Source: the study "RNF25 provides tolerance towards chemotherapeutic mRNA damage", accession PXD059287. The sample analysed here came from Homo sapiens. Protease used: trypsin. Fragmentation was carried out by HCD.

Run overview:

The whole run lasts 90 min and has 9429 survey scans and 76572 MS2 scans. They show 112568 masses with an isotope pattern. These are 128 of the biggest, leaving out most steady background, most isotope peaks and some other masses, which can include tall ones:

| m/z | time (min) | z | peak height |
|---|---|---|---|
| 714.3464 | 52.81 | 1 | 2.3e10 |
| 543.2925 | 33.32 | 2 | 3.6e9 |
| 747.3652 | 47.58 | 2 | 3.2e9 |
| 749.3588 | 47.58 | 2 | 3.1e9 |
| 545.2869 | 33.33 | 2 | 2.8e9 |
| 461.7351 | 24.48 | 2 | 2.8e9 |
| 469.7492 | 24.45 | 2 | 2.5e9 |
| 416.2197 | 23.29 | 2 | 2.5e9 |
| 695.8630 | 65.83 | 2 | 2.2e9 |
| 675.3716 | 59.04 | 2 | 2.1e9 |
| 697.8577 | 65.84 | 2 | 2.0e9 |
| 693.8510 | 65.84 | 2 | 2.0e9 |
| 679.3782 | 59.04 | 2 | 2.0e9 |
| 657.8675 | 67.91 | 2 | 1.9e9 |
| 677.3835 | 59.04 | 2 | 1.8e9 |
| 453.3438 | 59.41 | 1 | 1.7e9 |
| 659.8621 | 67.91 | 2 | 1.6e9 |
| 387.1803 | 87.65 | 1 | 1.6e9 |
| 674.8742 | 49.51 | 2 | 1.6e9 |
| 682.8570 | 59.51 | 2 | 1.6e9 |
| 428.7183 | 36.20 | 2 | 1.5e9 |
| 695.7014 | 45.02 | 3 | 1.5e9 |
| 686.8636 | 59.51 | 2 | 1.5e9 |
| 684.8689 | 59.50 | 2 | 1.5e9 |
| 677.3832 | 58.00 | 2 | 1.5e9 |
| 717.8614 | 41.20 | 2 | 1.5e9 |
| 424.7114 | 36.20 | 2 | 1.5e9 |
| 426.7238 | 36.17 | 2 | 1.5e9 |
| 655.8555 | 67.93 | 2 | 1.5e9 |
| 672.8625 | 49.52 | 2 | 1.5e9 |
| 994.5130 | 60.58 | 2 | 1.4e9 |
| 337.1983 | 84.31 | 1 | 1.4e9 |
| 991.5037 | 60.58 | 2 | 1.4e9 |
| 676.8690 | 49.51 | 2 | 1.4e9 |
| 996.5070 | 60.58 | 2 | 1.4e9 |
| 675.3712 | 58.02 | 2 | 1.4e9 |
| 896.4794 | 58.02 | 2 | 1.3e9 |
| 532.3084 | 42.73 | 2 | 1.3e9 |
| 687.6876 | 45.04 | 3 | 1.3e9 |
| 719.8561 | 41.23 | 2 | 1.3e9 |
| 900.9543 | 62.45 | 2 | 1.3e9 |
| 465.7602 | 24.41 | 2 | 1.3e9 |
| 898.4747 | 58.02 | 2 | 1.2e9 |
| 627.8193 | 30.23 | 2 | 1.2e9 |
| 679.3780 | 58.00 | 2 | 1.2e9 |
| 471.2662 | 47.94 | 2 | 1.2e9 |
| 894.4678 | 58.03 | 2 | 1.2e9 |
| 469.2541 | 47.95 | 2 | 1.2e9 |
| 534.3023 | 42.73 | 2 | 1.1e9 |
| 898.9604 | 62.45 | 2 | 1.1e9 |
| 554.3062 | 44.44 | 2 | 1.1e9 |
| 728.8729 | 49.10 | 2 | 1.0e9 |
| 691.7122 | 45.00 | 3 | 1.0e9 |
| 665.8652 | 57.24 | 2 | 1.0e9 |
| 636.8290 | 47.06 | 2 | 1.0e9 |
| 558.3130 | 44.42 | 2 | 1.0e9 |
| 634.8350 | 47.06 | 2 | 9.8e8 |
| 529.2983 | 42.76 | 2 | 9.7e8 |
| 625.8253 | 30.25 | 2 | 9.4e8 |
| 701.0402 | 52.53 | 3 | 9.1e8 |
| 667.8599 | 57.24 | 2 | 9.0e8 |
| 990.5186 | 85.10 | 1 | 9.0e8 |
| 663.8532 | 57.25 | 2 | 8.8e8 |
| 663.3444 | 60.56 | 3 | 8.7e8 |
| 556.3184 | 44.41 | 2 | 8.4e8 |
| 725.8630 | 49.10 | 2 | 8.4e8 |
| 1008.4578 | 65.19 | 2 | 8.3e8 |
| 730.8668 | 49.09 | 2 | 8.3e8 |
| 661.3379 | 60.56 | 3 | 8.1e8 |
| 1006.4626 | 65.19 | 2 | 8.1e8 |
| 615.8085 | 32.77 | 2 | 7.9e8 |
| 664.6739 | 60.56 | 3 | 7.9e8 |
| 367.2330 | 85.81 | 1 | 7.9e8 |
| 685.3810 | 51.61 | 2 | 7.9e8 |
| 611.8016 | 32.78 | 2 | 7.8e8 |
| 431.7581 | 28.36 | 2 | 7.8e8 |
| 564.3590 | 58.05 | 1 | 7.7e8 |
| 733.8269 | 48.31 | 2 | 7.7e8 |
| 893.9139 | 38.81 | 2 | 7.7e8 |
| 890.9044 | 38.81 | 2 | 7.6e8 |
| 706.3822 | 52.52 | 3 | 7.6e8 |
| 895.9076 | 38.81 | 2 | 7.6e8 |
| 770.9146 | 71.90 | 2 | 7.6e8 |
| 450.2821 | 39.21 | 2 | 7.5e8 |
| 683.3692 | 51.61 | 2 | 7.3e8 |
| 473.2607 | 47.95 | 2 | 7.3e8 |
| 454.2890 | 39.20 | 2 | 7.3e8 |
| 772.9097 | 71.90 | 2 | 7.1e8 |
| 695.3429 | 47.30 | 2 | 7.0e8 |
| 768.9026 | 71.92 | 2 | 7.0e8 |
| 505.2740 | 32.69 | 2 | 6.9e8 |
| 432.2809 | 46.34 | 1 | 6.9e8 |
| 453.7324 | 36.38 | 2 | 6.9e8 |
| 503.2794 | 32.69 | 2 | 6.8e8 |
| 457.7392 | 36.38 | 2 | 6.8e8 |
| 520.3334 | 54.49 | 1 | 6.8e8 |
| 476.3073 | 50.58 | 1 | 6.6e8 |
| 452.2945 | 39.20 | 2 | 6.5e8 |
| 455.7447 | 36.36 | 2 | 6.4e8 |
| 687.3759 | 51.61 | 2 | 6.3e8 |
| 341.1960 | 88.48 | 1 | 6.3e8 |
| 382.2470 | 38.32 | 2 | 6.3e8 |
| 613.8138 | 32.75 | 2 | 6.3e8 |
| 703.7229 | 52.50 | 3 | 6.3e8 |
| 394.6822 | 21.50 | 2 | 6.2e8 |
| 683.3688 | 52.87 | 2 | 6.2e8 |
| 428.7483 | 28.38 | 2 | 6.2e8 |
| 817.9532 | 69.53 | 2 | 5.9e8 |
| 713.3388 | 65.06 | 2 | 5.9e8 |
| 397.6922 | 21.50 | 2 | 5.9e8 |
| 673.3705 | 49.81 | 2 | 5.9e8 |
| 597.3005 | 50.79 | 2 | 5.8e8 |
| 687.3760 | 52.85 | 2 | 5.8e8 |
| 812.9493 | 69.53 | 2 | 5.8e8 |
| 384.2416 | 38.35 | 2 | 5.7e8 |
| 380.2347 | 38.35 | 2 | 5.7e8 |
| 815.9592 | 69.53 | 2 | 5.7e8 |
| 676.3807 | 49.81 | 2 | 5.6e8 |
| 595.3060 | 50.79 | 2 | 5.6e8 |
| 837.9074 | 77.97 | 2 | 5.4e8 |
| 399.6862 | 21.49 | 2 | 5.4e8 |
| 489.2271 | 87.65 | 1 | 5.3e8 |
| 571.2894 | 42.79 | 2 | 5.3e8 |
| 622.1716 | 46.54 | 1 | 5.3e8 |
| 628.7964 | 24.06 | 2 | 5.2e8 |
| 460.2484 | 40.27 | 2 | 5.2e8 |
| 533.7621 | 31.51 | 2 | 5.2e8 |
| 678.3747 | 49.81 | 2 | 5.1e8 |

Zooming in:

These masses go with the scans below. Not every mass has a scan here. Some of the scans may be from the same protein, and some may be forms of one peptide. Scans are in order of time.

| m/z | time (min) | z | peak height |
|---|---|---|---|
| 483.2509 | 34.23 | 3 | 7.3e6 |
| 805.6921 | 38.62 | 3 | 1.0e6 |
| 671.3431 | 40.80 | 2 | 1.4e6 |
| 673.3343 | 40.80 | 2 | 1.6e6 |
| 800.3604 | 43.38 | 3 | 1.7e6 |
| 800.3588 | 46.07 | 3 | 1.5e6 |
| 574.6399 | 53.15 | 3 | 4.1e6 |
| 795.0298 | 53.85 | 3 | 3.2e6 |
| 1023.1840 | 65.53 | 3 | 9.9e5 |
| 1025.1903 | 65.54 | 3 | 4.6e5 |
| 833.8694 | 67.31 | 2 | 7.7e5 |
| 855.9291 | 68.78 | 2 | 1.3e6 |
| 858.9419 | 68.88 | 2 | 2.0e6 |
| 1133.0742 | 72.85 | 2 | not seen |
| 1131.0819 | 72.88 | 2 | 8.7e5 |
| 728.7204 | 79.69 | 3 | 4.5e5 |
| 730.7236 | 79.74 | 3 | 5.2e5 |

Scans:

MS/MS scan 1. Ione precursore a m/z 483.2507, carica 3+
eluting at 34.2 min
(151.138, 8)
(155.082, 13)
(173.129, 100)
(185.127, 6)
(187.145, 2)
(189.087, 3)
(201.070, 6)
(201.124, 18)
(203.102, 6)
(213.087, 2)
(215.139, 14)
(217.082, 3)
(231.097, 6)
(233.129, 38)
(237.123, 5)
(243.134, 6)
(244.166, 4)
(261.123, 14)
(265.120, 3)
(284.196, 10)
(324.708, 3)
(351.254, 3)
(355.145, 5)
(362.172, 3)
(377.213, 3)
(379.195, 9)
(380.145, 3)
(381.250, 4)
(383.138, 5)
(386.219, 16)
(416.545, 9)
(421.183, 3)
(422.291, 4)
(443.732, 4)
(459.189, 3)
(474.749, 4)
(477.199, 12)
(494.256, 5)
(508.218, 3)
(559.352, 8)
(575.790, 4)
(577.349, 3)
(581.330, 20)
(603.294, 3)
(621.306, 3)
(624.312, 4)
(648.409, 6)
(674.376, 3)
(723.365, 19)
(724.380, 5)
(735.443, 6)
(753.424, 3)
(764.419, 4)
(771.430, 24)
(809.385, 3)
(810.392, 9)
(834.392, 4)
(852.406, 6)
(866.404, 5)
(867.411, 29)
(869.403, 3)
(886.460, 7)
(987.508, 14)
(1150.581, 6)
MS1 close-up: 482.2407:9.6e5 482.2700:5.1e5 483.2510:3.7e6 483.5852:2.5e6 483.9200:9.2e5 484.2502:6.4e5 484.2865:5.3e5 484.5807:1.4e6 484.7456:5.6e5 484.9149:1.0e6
Peak identities:
ion	m/z
y1	151.14
a2	173.13
int(TD-CO)	189.09
b2	201.12
int(DP)	213.09
int(TD)	217.08
int(PY-CO)	233.13
int(YT-CO)	237.12
int(PY)	261.12
int(YT)	265.12
y3	351.25
int(PYT)	362.17
y7-H2O++	377.21
int(YTD)	380.15
y7++	386.22
y11+++	416.55
int(PDHA)	421.18
y4	422.29
y8++	443.73
int(PYTD)	477.20
y9++	494.26
int(PDHAS)	508.22
y5	559.35
y10++	575.79
y11++	624.31
y6	674.38
y7-H2O	753.42
y7	771.43
y8	886.46
y9	987.51
y10	1150.58
Matches:
* TVPYTDPDHASLK[Label:2H(4)] 0.99
Source protein: Presequence protease, mitochondrial (PITRM1, Q5JRX3)

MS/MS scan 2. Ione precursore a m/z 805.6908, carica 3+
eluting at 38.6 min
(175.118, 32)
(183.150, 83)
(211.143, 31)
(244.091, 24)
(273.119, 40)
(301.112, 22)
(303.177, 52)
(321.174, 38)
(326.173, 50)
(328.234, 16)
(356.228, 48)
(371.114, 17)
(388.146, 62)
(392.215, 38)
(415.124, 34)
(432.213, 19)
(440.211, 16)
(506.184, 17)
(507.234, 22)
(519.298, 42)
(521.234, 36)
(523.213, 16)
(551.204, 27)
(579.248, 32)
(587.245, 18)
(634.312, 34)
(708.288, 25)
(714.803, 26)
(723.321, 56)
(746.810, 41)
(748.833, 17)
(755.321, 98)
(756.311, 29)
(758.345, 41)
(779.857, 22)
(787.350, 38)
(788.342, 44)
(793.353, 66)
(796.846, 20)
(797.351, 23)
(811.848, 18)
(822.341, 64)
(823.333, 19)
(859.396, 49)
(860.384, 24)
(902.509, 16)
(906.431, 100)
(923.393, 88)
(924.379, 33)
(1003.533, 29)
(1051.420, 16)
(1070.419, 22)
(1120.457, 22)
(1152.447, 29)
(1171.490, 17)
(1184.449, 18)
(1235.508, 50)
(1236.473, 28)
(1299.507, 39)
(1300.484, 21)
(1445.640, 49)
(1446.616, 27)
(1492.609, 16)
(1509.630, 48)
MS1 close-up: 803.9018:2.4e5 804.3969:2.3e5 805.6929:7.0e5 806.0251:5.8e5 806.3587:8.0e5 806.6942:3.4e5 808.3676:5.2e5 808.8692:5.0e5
Peak identities:
ion	m/z
y1	175.12
int(IP-CO)	183.15
int(IP)	211.14
int(QD)	244.09
b3	273.12
int(GQD)	301.11
y2	303.18
int(PID)	326.17
int(K[GG]I-CO)	328.23
int(K[GG]I)	356.23
b4-NH3	371.11
b4	388.15
y3	432.21
int(PIDN)	440.21
int(DYK[GG])	521.23
a5	523.21
b5	551.20
y4	579.25
int(PIDNM[Oxidation])	587.25
y5	708.29
y12-CH4SO++	723.32
y12-NH3++	746.81
y12++	755.32
y6-CH4SO	758.35
y13-CH4SO++	779.86
b6	793.35
b13++	797.35
y13++	811.85
y6	822.34
b7	906.43
y7	923.39
y8	1070.42
y9	1184.45
y10	1299.51
y12-NH3	1492.61
y12	1509.63
Matches:
* SGQDYK[GG]IPIDNM[Oxidation]TNEM[Oxidation]EQR 0.99
Source protein: Integrator complex subunit 7 (INTS7, Q9NVH2)

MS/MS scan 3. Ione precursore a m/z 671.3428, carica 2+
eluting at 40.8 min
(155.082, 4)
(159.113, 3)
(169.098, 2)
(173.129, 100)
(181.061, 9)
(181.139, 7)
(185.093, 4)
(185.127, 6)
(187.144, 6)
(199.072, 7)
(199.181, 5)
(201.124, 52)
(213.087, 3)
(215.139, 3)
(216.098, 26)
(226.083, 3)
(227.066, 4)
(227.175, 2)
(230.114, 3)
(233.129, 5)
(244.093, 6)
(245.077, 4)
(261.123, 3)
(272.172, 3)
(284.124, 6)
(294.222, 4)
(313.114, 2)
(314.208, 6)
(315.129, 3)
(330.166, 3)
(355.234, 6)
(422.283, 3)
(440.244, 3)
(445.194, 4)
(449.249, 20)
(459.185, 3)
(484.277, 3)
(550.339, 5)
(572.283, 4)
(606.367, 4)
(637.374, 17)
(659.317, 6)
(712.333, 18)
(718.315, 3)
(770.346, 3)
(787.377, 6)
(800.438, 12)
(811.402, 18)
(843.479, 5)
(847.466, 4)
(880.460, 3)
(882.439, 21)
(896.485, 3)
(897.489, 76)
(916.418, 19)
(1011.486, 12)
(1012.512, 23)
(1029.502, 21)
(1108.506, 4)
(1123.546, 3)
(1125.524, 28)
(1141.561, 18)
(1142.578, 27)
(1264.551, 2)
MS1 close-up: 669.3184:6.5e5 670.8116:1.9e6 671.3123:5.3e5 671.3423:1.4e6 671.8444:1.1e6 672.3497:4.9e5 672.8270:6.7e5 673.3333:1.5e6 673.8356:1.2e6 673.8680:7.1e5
Peak identities:
ion	m/z
a2	173.13
y1	181.14
int(DP-CO)	185.09
b2	201.12
int(DP)	213.09
int(SQ)	216.10
int(ED-H2O)	227.07
int(PY-CO)	233.13
int(ED)	245.08
int(PY)	261.12
y2	294.22
b3	330.17
y3	422.28
y7-H2O++	440.24
b4	445.19
y7++	449.25
y4	550.34
y5	637.37
y6	800.44
y7-NH3	880.46
y7	897.49
y8	1012.51
y9-H2O	1123.55
y9	1141.56
Matches:
* SLEDPYSQQIR[Label:13C(6)] 0.99
Source protein: Integrator complex subunit 7 (INTS7, Q9NVH2)

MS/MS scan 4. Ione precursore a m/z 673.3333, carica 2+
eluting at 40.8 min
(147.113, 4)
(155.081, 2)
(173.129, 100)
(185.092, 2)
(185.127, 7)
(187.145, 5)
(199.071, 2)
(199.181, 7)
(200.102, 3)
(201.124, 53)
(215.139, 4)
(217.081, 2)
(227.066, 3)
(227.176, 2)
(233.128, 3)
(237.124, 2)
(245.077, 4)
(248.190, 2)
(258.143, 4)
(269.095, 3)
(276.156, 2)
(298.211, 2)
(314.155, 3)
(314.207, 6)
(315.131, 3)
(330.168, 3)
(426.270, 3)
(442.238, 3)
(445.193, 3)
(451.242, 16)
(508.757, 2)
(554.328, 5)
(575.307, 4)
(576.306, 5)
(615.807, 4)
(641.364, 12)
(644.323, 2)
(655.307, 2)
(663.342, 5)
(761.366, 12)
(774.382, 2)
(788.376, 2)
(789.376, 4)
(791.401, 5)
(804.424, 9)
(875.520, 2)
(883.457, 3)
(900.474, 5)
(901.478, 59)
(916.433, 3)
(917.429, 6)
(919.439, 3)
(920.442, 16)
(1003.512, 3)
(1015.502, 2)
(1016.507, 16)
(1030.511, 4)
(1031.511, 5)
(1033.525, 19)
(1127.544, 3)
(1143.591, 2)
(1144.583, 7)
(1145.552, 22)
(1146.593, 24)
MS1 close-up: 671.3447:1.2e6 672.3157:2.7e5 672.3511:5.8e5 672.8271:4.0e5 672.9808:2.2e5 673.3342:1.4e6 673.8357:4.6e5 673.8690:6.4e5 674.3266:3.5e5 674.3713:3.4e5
Relative to scan 3, the neutral mass is about 3.98 Da heavier. The peaks in common include scan 3's b2, b3 and b4. Moved by the same mass: scan 3's y2 to 298.21, y3 to 426.27, y4 to 554.33, y5 to 641.36, y6 to 804.42.
Peak identities:
ion	m/z
a2	173.13
y1	185.13
b2	201.12
int(ED-CO)	217.08
int(ED-H2O)	227.07
int(ED)	245.08
y2	298.21
b3	330.17
y3	426.27
y7-H2O++	442.24
b4	445.19
y7++	451.24
y8++	508.76
y4	554.33
y5	641.36
y6	804.42
y7	901.48
y8	1016.51
y9-H2O	1127.54
y9	1145.55
Matches:
* SLEDPYSQQIR[Label:13C(6)15N(4)] 0.99
Source protein: Integrator complex subunit 7 (INTS7, Q9NVH2)

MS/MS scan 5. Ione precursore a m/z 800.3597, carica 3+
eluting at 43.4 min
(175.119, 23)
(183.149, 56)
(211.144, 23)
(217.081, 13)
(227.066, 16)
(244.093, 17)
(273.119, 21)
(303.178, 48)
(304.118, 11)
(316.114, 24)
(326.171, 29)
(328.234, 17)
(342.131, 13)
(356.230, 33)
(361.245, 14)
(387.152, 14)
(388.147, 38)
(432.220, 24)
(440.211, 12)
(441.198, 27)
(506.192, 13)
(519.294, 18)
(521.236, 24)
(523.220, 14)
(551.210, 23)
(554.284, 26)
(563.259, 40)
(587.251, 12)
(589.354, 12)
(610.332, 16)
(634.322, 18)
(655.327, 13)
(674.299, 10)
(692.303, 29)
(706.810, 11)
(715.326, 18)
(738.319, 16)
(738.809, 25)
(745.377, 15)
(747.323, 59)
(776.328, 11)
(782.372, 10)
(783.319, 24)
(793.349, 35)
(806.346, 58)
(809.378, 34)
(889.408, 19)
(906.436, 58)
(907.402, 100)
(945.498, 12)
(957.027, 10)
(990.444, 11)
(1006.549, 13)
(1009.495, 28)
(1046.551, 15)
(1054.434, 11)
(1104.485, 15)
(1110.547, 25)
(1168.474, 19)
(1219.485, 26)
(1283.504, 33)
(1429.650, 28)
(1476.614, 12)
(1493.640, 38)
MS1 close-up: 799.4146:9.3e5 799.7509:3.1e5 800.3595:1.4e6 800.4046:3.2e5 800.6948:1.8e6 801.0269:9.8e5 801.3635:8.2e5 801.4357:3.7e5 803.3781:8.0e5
Against scan 2, the neutral mass is about 15.99 Da lighter. The peaks in common include scan 2's b3, b4, b5, b6, b7, y1, y2 and y3. Shifted by that mass: scan 2's y4 to 563.26, y5 to 692.30, y6 to 806.35, y7 to 907.40, y8 to 1054.43.
Peak identities:
ion	m/z
y1	175.12
int(IP-CO)	183.15
int(IP)	211.14
int(QD)	244.09
b3	273.12
y2	303.18
int(PID)	326.17
int(K[GG]I-CO)	328.23
int(K[GG]I)	356.23
b4	388.15
y3	432.22
int(YK[GG]I)	519.29
int(DYK[GG])	521.24
a5	523.22
b5	551.21
y4	563.26
int(PIDNM[Oxidation])	587.25
int(DYK[GG]I)	634.32
y5-H2O	674.30
y5	692.30
y12-CH4SO++	715.33
y12-NH3++	738.81
y12++	747.32
b6-NH3	776.33
b6	793.35
y6	806.35
b7-NH3	889.41
b7	906.44
y7	907.40
y8	1054.43
y9	1168.47
y10	1283.50
y12-NH3	1476.61
y12	1493.64
Matches:
* SGQDYK[GG]IPIDNM[Oxidation]TNEMEQR 0.99
Source protein: Integrator complex subunit 7 (INTS7, Q9NVH2)

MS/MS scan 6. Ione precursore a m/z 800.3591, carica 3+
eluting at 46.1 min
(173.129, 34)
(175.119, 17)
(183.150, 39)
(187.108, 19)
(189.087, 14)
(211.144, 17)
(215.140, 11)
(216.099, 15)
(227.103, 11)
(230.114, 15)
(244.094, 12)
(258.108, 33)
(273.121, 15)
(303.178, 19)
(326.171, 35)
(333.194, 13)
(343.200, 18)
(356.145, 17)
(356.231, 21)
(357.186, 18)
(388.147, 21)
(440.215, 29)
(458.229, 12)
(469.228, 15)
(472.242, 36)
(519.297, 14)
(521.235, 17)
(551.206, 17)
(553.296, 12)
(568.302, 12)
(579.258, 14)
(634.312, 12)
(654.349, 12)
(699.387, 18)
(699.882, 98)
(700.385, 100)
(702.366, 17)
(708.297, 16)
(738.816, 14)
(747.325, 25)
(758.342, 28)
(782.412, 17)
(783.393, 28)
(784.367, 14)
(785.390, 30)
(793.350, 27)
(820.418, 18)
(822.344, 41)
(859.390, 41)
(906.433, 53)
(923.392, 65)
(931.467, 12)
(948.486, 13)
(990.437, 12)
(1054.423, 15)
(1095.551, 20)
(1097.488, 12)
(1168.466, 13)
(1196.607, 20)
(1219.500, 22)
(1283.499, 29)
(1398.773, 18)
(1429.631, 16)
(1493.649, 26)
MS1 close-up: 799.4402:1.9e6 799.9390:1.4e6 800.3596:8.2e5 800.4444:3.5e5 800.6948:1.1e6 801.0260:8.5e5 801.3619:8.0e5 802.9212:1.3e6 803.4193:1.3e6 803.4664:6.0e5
Same precursor as scan 5, but 3 min later. A modification may sit on another residue here, which would move the fragments between the two sites. The peaks in common include scan 5's b7, y1, y2, y8, y9, y10, y12 and y12++.
Peak identities:
ion	m/z
y1	175.12
b3	273.12
y2	303.18
int(PID)	326.17
b4	388.15
int(PIDN)	440.22
int(YK[GG]I)	519.30
int(DYK[GG])	521.24
b5	551.21
y4	579.26
y5	708.30
y12-NH3++	738.82
y12++	747.33
y6-CH4SO	758.34
b6	793.35
y6	822.34
y7-CH4SO	859.39
b7	906.43
y7	923.39
y8-CH4SO	990.44
y8	1054.42
y9	1168.47
y10-CH4SO	1219.50
y10	1283.50
y12	1493.65
Matches:
* SGQDYK[GG]IPIDNMTNEM[Oxidation]EQR 0.99
Source protein: Integrator complex subunit 7 (INTS7, Q9NVH2)

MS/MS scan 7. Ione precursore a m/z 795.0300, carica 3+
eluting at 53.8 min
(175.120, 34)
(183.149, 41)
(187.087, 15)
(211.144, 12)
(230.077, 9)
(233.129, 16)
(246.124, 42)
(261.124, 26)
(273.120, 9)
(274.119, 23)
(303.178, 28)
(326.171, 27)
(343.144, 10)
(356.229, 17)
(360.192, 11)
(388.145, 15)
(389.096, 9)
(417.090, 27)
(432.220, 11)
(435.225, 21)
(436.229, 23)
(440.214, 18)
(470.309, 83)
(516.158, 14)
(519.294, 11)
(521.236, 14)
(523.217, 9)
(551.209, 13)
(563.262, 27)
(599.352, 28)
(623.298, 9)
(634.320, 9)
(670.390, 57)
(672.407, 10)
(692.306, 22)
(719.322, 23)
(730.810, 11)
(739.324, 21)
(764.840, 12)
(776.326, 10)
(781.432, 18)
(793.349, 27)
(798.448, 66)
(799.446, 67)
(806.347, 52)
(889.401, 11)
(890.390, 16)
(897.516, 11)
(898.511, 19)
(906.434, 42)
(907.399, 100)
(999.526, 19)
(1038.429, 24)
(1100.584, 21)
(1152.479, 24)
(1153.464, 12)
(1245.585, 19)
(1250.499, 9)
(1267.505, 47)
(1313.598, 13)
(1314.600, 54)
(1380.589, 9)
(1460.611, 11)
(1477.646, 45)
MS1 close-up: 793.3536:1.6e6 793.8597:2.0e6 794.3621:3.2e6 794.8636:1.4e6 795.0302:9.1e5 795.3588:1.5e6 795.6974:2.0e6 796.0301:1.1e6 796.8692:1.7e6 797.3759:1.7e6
Compared with scan 6, the neutral mass is about 15.99 Da lighter. The peaks in common include scan 6's b3, b4, b5, b6, b7, y1 and y2. Shifted by that mass: scan 6's y4 to 563.26, y5 to 692.31, y6 to 806.35, y7 to 907.40, y8 to 1038.43.
Peak identities:
ion	m/z
y1	175.12
b3	273.12
y2	303.18
int(PID)	326.17
b4	388.15
y3	432.22
int(PIDN)	440.21
int(YK[GG]I)	519.29
int(DYK[GG])	521.24
a5	523.22
b5	551.21
y4	563.26
int(DYK[GG]I)	634.32
y5	692.31
y12-NH3++	730.81
y12++	739.32
b6-NH3	776.33
b6	793.35
y6	806.35
b7-NH3	889.40
b7	906.43
y7	907.40
y8	1038.43
y9	1152.48
y10	1267.51
y11	1380.59
y12-NH3	1460.61
y12	1477.65
Matches:
* SGQDYK[GG]IPIDNMTNEMEQR 0.99
Source protein: Integrator complex subunit 7 (INTS7, Q9NVH2)

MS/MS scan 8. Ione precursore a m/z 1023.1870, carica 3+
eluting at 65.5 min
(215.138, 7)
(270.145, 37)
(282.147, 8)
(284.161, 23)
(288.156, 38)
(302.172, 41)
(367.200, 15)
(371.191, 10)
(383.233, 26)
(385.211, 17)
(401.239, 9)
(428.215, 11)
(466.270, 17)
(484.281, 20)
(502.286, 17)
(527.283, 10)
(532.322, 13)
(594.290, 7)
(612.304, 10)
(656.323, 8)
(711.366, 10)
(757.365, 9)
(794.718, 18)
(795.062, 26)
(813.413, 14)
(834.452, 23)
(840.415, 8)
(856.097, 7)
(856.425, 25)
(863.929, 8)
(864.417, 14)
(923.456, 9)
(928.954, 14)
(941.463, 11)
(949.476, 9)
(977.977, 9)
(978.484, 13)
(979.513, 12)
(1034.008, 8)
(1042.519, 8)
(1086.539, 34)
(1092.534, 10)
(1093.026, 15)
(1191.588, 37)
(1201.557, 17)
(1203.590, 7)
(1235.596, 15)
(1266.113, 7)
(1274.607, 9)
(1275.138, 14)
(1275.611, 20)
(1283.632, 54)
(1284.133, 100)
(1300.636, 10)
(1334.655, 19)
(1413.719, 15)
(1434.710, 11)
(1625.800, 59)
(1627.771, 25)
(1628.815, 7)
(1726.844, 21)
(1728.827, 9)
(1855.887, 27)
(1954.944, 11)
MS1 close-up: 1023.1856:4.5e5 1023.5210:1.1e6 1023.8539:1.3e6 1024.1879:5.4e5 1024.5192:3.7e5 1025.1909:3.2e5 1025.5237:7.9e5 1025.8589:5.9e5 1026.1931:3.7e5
Peak identities:
ion	m/z
int(LT)	215.14
b3-H2O	270.15
int(PSP)	282.15
int(SLT-H2O)	284.16
b3	288.16
int(SLT)	302.17
b4-H2O	383.23
b4	401.24
int(PTTQ)	428.22
b5-H2O	484.28
b5	502.29
int(PTTQV)	527.28
y4	532.32
int(PSPTTQ)	612.30
int(PTTQVE)	656.32
y14++	813.41
y7	834.45
y15++	863.93
y8	949.48
y17++	977.98
y17++ iso1	978.48
y9	1086.54
y19++	1092.53
y19++ iso1	1093.03
y21++	1191.59
y10	1201.56
y23-H2O++	1274.61
y23++	1283.63
y23++ iso1	1284.13
y11	1300.64
y12	1413.72
y14	1625.80
y15	1726.84
y16	1855.89
y17	1954.94
Matches:
* TVSLTPSPTTQVETPDLVDHDNTSPLFR 0.99
Source protein: Tyrosine-protein phosphatase non-receptor type 12 (PTPN12, Q05209)

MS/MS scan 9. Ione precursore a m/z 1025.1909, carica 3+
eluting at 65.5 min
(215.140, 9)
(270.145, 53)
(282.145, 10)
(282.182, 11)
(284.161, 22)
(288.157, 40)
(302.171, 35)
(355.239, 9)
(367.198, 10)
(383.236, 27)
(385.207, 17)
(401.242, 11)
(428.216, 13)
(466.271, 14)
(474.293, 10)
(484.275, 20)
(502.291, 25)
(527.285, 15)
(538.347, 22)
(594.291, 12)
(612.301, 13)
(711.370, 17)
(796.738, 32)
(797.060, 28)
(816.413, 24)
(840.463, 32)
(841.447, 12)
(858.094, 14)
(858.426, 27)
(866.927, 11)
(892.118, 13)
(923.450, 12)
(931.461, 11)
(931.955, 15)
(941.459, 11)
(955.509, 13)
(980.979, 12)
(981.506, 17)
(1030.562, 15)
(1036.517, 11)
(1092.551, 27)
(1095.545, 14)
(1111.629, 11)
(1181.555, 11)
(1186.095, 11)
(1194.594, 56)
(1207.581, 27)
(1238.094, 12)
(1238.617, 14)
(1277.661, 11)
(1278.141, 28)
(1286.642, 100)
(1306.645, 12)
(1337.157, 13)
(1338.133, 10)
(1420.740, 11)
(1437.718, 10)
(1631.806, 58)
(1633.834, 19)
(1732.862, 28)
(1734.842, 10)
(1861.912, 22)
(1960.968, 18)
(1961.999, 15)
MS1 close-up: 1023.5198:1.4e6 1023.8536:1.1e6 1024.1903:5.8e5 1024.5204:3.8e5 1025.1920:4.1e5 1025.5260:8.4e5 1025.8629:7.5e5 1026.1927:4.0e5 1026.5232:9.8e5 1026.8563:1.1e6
Relative to scan 8, this peptide measures about 6.01 Da heavier. Shared peaks include that scan's b3, b4 and b5. Moved by the same mass: scan 8's y4 to 538.35, y7 to 840.46, y8 to 955.51, y9 to 1092.55, y10 to 1207.58.
Peak identities:
ion	m/z
int(LT)	215.14
b3-H2O	270.15
int(PSP)	282.15
int(SLT-H2O)	284.16
b3	288.16
int(SLT)	302.17
b4-H2O	383.24
b4	401.24
int(PTTQ)	428.22
a5	474.29
b5-H2O	484.28
b5	502.29
int(PTTQV)	527.29
y4	538.35
int(PSPTTQ)	612.30
y14++	816.41
y7	840.46
y15-NH3++	858.43
y15++	866.93
y16++	931.46
y16++ iso1	931.96
y8	955.51
y17++	980.98
y18-NH3++	1036.52
y9	1092.55
y19++	1095.55
y21-NH3++	1186.10
y21++	1194.59
y10	1207.58
y22++	1238.09
y23-NH3++	1278.14
y23++	1286.64
y11	1306.65
y24++	1337.16
y14	1631.81
y15	1732.86
y16	1861.91
y17	1960.97
Matches:
* TVSLTPSPTTQVETPDLVDHDNTSPLFR[Label:13C(6)] 0.99
Source protein: Tyrosine-protein phosphatase non-receptor type 12 (PTPN12, Q05209)

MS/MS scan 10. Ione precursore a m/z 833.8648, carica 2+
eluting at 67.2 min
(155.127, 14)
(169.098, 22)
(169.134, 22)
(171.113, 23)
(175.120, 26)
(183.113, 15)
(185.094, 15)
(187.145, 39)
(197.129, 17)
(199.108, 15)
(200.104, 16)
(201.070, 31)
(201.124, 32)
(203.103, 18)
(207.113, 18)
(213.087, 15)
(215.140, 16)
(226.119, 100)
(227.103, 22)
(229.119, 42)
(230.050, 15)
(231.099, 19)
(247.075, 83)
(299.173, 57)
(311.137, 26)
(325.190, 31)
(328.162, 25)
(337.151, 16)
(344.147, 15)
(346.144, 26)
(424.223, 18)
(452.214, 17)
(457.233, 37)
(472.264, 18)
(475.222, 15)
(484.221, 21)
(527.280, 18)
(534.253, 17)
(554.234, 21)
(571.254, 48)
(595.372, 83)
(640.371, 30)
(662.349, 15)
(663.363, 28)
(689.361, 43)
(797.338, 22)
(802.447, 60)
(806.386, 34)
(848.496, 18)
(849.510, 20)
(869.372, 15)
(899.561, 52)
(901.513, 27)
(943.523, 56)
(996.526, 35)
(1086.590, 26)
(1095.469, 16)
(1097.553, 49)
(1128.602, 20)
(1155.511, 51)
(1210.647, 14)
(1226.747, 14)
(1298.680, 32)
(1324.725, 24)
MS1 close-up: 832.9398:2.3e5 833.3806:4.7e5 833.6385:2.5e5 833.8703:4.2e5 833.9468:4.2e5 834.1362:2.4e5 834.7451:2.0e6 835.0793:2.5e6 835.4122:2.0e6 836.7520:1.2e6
Peak identities:
ion	m/z
y1	155.13
a2	207.11
y9	1155.51
Matches:
* FSGGYPALMDC[+125.0477]MNK[+8.0142] 0.25
Source protein: Protein NipSnap homolog 1 (NIPSNAP1, Q9BPW8), if the peptide is right

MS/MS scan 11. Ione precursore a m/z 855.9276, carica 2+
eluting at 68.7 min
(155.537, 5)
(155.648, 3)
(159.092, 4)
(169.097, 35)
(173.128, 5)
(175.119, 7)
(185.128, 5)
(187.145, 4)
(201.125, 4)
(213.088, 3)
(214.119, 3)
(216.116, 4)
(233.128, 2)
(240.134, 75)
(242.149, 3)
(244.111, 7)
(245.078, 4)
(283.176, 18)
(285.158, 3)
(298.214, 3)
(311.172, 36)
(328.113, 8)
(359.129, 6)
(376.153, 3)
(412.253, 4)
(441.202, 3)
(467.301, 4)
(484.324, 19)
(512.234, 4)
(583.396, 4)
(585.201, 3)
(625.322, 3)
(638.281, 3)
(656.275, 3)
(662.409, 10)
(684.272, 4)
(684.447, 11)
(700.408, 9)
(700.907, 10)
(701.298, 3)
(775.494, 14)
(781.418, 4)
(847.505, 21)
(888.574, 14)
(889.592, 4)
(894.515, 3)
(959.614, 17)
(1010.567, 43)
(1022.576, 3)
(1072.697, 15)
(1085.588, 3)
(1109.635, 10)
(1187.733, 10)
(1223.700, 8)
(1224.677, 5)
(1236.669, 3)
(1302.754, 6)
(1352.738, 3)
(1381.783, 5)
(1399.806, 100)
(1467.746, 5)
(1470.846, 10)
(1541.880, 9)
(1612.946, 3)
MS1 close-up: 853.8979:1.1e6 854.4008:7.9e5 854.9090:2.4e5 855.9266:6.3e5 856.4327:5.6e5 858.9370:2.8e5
Peak identities:
ion	m/z
immonium W	159.09
y1	175.12
a2	216.12
b2	244.11
b3	359.13
y4-NH3	467.30
y4	484.32
y5	583.40
b5-NH3	585.20
b6-NH3	684.27
y6	684.45
b6	701.30
y7	847.51
y8	1010.57
y9	1109.64
y10	1223.70
y11	1352.74
y12	1467.75
Matches:
* GWDENVYYTVPLVR 0.99
Source protein: Protein NipSnap homolog 1 (NIPSNAP1, Q9BPW8)

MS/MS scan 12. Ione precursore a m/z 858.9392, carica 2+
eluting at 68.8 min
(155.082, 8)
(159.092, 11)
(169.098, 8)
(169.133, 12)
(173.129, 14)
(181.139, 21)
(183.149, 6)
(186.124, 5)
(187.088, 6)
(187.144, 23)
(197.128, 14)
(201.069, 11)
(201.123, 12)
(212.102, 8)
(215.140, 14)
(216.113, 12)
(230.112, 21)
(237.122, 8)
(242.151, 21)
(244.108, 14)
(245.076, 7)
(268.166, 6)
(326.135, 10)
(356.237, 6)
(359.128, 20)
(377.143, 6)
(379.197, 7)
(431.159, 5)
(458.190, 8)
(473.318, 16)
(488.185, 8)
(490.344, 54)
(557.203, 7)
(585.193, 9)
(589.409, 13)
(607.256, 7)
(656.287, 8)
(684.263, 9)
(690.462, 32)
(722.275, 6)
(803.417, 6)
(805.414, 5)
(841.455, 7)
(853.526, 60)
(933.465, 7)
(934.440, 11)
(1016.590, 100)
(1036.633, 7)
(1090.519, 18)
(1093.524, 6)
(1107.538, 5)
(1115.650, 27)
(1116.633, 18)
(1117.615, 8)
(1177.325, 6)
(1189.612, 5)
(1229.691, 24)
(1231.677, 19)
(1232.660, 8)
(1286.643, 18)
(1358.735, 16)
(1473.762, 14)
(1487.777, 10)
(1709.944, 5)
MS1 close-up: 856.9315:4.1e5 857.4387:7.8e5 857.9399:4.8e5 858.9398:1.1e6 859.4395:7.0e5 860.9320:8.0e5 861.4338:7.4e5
Relative to scan 11, the neutral mass is about 6.02 Da heavier. The peaks in common include scan 11's b2 and b3. Moved by the same mass: that scan's y1 to 181.14, y4 to 490.34, y5 to 589.41, y6 to 690.46, y7 to 853.53.
Peak identities:
ion	m/z
immonium W	159.09
int(VP-CO)	169.13
int(TV-CO)	173.13
y1	181.14
int(VP)	197.13
int(TV)	201.12
a2	216.11
b2	244.11
int(DE)	245.08
b3	359.13
int(WDE)	431.16
int(DENV)	458.19
y4-NH3	473.32
b4	488.19
y4	490.34
b5-NH3	585.19
y5	589.41
b6-NH3	684.26
y6	690.46
y7	853.53
y8	1016.59
y9	1115.65
y10	1229.69
y11	1358.74
y12	1473.76
Matches:
* GWDENVYYTVPLVR[Label:13C(6)] 0.99
Source protein: Protein NipSnap homolog 1 (NIPSNAP1, Q9BPW8)

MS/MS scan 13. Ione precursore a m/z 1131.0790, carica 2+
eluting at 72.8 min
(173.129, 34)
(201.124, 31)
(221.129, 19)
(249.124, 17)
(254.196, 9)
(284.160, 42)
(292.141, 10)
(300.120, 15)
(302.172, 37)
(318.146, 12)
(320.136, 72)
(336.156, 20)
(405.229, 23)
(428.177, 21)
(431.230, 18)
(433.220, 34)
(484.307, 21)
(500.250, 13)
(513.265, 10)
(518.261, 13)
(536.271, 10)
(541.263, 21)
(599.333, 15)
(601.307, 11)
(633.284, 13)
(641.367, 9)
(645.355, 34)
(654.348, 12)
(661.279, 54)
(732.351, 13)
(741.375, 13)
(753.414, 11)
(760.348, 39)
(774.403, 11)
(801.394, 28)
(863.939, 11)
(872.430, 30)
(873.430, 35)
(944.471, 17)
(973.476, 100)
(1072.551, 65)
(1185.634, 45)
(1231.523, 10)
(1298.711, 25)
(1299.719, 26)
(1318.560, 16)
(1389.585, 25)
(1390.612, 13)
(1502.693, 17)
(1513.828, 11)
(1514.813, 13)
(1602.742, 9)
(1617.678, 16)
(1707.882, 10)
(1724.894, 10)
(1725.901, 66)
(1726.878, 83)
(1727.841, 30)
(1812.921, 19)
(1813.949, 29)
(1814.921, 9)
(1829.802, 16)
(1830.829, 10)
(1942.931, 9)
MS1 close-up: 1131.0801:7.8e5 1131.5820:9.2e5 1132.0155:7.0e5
Peak identities:
ion	m/z
a2	173.13
b2	201.12
int(TF-CO)	221.13
int(TF)	249.12
b3-H2O	284.16
int(SPD)	300.12
b3	302.17
int(TFS-H2O)	318.15
int(TFS)	336.16
int(PDSQ)	428.18
b4-H2O	431.23
y4	484.31
b5-H2O	518.26
b5	536.27
int(PDSQL)	541.26
y5	599.33
int(PDSQLL)	654.35
y7	801.39
y8	872.43
y9	973.48
y10	1072.55
y11	1185.63
y12	1298.71
y12 iso1	1299.72
y14	1513.83
y16-H2O	1707.88
y16	1725.90
y17	1812.92
y18-NH3	1942.93
Matches:
* SLTFSPDSQLLVTASDDGYIK[Label:2H(4)] 0.99
Source protein: Superkiller complex protein 8 (SKIC8, Q9GZS3)

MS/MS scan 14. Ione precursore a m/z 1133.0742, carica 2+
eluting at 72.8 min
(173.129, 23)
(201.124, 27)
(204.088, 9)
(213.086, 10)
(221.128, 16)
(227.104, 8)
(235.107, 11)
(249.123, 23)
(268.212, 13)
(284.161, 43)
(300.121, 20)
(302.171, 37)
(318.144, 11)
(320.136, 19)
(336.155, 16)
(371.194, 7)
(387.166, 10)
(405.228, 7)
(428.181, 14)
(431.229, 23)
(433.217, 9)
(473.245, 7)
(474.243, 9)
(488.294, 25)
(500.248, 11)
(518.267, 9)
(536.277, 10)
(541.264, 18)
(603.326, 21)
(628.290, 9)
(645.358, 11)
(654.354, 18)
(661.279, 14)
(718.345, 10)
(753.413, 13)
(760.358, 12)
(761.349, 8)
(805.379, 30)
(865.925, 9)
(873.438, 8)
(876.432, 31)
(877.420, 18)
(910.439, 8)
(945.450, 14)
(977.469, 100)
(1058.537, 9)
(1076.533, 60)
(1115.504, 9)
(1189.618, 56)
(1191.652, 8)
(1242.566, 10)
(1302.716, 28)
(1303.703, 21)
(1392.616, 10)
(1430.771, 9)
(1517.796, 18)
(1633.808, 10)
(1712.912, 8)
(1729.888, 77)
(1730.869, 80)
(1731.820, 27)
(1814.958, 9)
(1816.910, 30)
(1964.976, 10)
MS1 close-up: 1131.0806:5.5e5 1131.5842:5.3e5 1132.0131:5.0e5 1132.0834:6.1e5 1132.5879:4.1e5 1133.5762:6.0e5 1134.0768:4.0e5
Compared with scan 13, the neutral mass is about 3.99 Da heavier. Recurring here: scan 13's b2, b3 and b5. Moved by the same mass: that scan's y4 to 488.29, y5 to 603.33, y7 to 805.38, y8 to 876.43, y9 to 977.47.
Peak identities:
ion	m/z
a2	173.13
b2	201.12
int(PD)	213.09
int(TF-CO)	221.13
int(FS)	235.11
int(TF)	249.12
y2	268.21
b3-H2O	284.16
int(SPD)	300.12
b3	302.17
int(TFS-H2O)	318.14
int(TFS)	336.16
int(PDSQ)	428.18
b4-H2O	431.23
y4	488.29
b5-H2O	518.27
b5	536.28
int(PDSQL)	541.26
y5	603.33
y6	718.35
y7	805.38
y8	876.43
y9	977.47
y10-H2O	1058.54
b10	1076.53
b11	1189.62
y12	1302.72
y13	1430.77
y14	1517.80
y16	1729.89
y17	1816.91
Matches:
* SLTFSPDSQLLVTASDDGYIK[Label:13C(6)15N(2)] 0.99
Source protein: Superkiller complex protein 8 (SKIC8, Q9GZS3)

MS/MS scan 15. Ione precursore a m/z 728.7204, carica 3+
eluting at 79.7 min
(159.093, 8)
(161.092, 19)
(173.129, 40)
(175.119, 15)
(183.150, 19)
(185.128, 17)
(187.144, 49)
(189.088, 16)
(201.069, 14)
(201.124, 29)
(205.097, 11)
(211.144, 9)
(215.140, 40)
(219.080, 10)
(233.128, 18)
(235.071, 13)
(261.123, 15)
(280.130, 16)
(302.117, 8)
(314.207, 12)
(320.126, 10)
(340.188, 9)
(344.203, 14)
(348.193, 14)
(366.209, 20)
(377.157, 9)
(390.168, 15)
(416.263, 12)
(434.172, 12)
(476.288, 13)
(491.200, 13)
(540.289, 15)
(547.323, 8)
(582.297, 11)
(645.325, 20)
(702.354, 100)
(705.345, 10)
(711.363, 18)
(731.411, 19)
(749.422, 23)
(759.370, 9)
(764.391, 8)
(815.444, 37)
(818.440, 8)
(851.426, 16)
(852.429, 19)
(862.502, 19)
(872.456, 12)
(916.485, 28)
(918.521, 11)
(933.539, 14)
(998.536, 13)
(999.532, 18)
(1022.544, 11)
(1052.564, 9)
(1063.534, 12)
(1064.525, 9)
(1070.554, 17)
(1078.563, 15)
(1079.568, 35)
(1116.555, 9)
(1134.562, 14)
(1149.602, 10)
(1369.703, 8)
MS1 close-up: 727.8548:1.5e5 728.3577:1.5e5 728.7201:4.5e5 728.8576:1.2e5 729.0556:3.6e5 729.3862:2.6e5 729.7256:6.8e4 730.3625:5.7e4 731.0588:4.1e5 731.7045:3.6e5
Peak identities:
ion	m/z
a2	161.09
y1	175.12
b2	189.09
int(AM[Oxidation]T-H2O)	302.12
int(AM[Oxidation]T)	320.13
y3	416.26
int(PPPAI)	476.29
int(PPPAIA)	547.32
y5	645.33
y6	702.35
y7	815.44
b9-H2O	818.44
y8	916.49
y19++	998.54
y9	1063.53
y10-CH4SO	1070.55
y10-H2O	1116.56
y10	1134.56
b14	1369.70
Matches:
* TSPPPAIATTIAM[Oxidation]TLGNDLQR 0.90
Source protein: Integrator complex subunit 7 (INTS7, Q9NVH2)

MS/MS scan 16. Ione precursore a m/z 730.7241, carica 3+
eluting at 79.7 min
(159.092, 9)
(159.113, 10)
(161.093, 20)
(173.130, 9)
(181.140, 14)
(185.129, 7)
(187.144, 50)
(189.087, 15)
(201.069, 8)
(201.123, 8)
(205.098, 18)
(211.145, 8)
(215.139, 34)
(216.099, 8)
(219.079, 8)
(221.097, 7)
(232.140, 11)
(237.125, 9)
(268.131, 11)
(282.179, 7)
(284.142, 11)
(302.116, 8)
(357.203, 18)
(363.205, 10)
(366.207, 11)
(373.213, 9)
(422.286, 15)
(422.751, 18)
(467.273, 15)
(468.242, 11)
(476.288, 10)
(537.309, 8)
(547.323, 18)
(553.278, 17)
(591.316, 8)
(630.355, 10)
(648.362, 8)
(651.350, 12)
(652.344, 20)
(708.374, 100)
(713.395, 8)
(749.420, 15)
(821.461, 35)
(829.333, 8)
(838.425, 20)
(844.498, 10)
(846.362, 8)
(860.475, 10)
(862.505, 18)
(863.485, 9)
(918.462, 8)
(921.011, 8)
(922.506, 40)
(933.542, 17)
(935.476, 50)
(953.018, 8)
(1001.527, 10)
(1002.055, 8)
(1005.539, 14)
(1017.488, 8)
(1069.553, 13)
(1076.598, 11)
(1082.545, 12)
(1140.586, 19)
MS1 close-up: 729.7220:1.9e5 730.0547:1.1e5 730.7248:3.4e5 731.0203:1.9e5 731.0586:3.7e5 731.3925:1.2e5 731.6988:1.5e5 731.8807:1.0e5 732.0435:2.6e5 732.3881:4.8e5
Compared with scan 15, the neutral mass is about 6.01 Da heavier. The peaks in common include that scan's b2. Shifted by that mass: scan 15's y5 to 651.35, y6 to 708.37, y7 to 821.46, y8 to 922.51, y9 to 1069.55.
Peak identities:
ion	m/z
a2	161.09
y1	181.14
b2	189.09
b3-H2O	268.13
int(PAI)	282.18
int(PPPA)	363.21
y3	422.29
int(PPPAI)	476.29
y4	537.31
int(PPPAIA)	547.32
y5	651.35
y6	708.37
y7	821.46
y18-CH4SO++	921.01
y8	922.51
y18++	953.02
y19++	1001.53
y9-CH4SO	1005.54
y9	1069.55
y10	1140.59
Matches:
* TSPPPAIATTIAM[Oxidation]TLGNDLQR[Label:13C(6)] 0.99
Source protein: Integrator complex subunit 7 (INTS7, Q9NVH2)

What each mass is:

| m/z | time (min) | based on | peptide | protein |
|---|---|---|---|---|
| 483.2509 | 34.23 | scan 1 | TVPYTDPDHASLK[Label:2H(4)] | PITRM1 |
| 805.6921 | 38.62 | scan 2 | SGQDYK[GG]IPIDNM[Oxidation]TNEM[Oxidation]EQR | INTS7 |
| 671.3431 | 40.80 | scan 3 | SLEDPYSQQIR[Label:13C(6)] | INTS7 |
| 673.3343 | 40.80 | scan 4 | SLEDPYSQQIR[Label:13C(6)15N(4)] | INTS7 |
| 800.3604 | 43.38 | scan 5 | SGQDYK[GG]IPIDNM[Oxidation]TNEMEQR | INTS7 |
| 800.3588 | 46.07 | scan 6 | SGQDYK[GG]IPIDNMTNEM[Oxidation]EQR | INTS7 |
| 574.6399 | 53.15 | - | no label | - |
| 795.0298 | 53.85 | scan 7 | SGQDYK[GG]IPIDNMTNEMEQR | INTS7 |
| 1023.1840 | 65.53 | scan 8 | TVSLTPSPTTQVETPDLVDHDNTSPLFR | PTPN12 |
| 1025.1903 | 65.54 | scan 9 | TVSLTPSPTTQVETPDLVDHDNTSPLFR[Label:13C(6)] | PTPN12 |
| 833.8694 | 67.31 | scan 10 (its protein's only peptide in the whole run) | FSGGYPALMDC[+125.0477]MNK[+8.0142] (only a guess) | NIPSNAP1, if the peptide is right (rests on one peptide) |
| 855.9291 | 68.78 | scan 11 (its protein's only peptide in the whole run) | GWDENVYYTVPLVR | NIPSNAP1 (rests on one peptide) |
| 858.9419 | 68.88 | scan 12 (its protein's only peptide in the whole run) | GWDENVYYTVPLVR[Label:13C(6)] | NIPSNAP1 (rests on one peptide) |
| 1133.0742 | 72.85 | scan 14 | SLTFSPDSQLLVTASDDGYIK[Label:13C(6)15N(2)] | SKIC8 |
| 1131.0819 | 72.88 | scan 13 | SLTFSPDSQLLVTASDDGYIK[Label:2H(4)] | SKIC8 |
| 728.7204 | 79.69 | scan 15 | TSPPPAIATTIAM[Oxidation]TLGNDLQR | INTS7 |
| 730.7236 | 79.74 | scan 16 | TSPPPAIATTIAM[Oxidation]TLGNDLQR[Label:13C(6)] | INTS7 |

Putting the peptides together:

- Scans 2, 3, 4, 5, 6, 7, 15 and 16: 3 peptides of Integrator complex subunit 7 (INTS7, Q9NVH2). These scans cover residues 643-663, 862-880 and 930-940 of its 962 residues.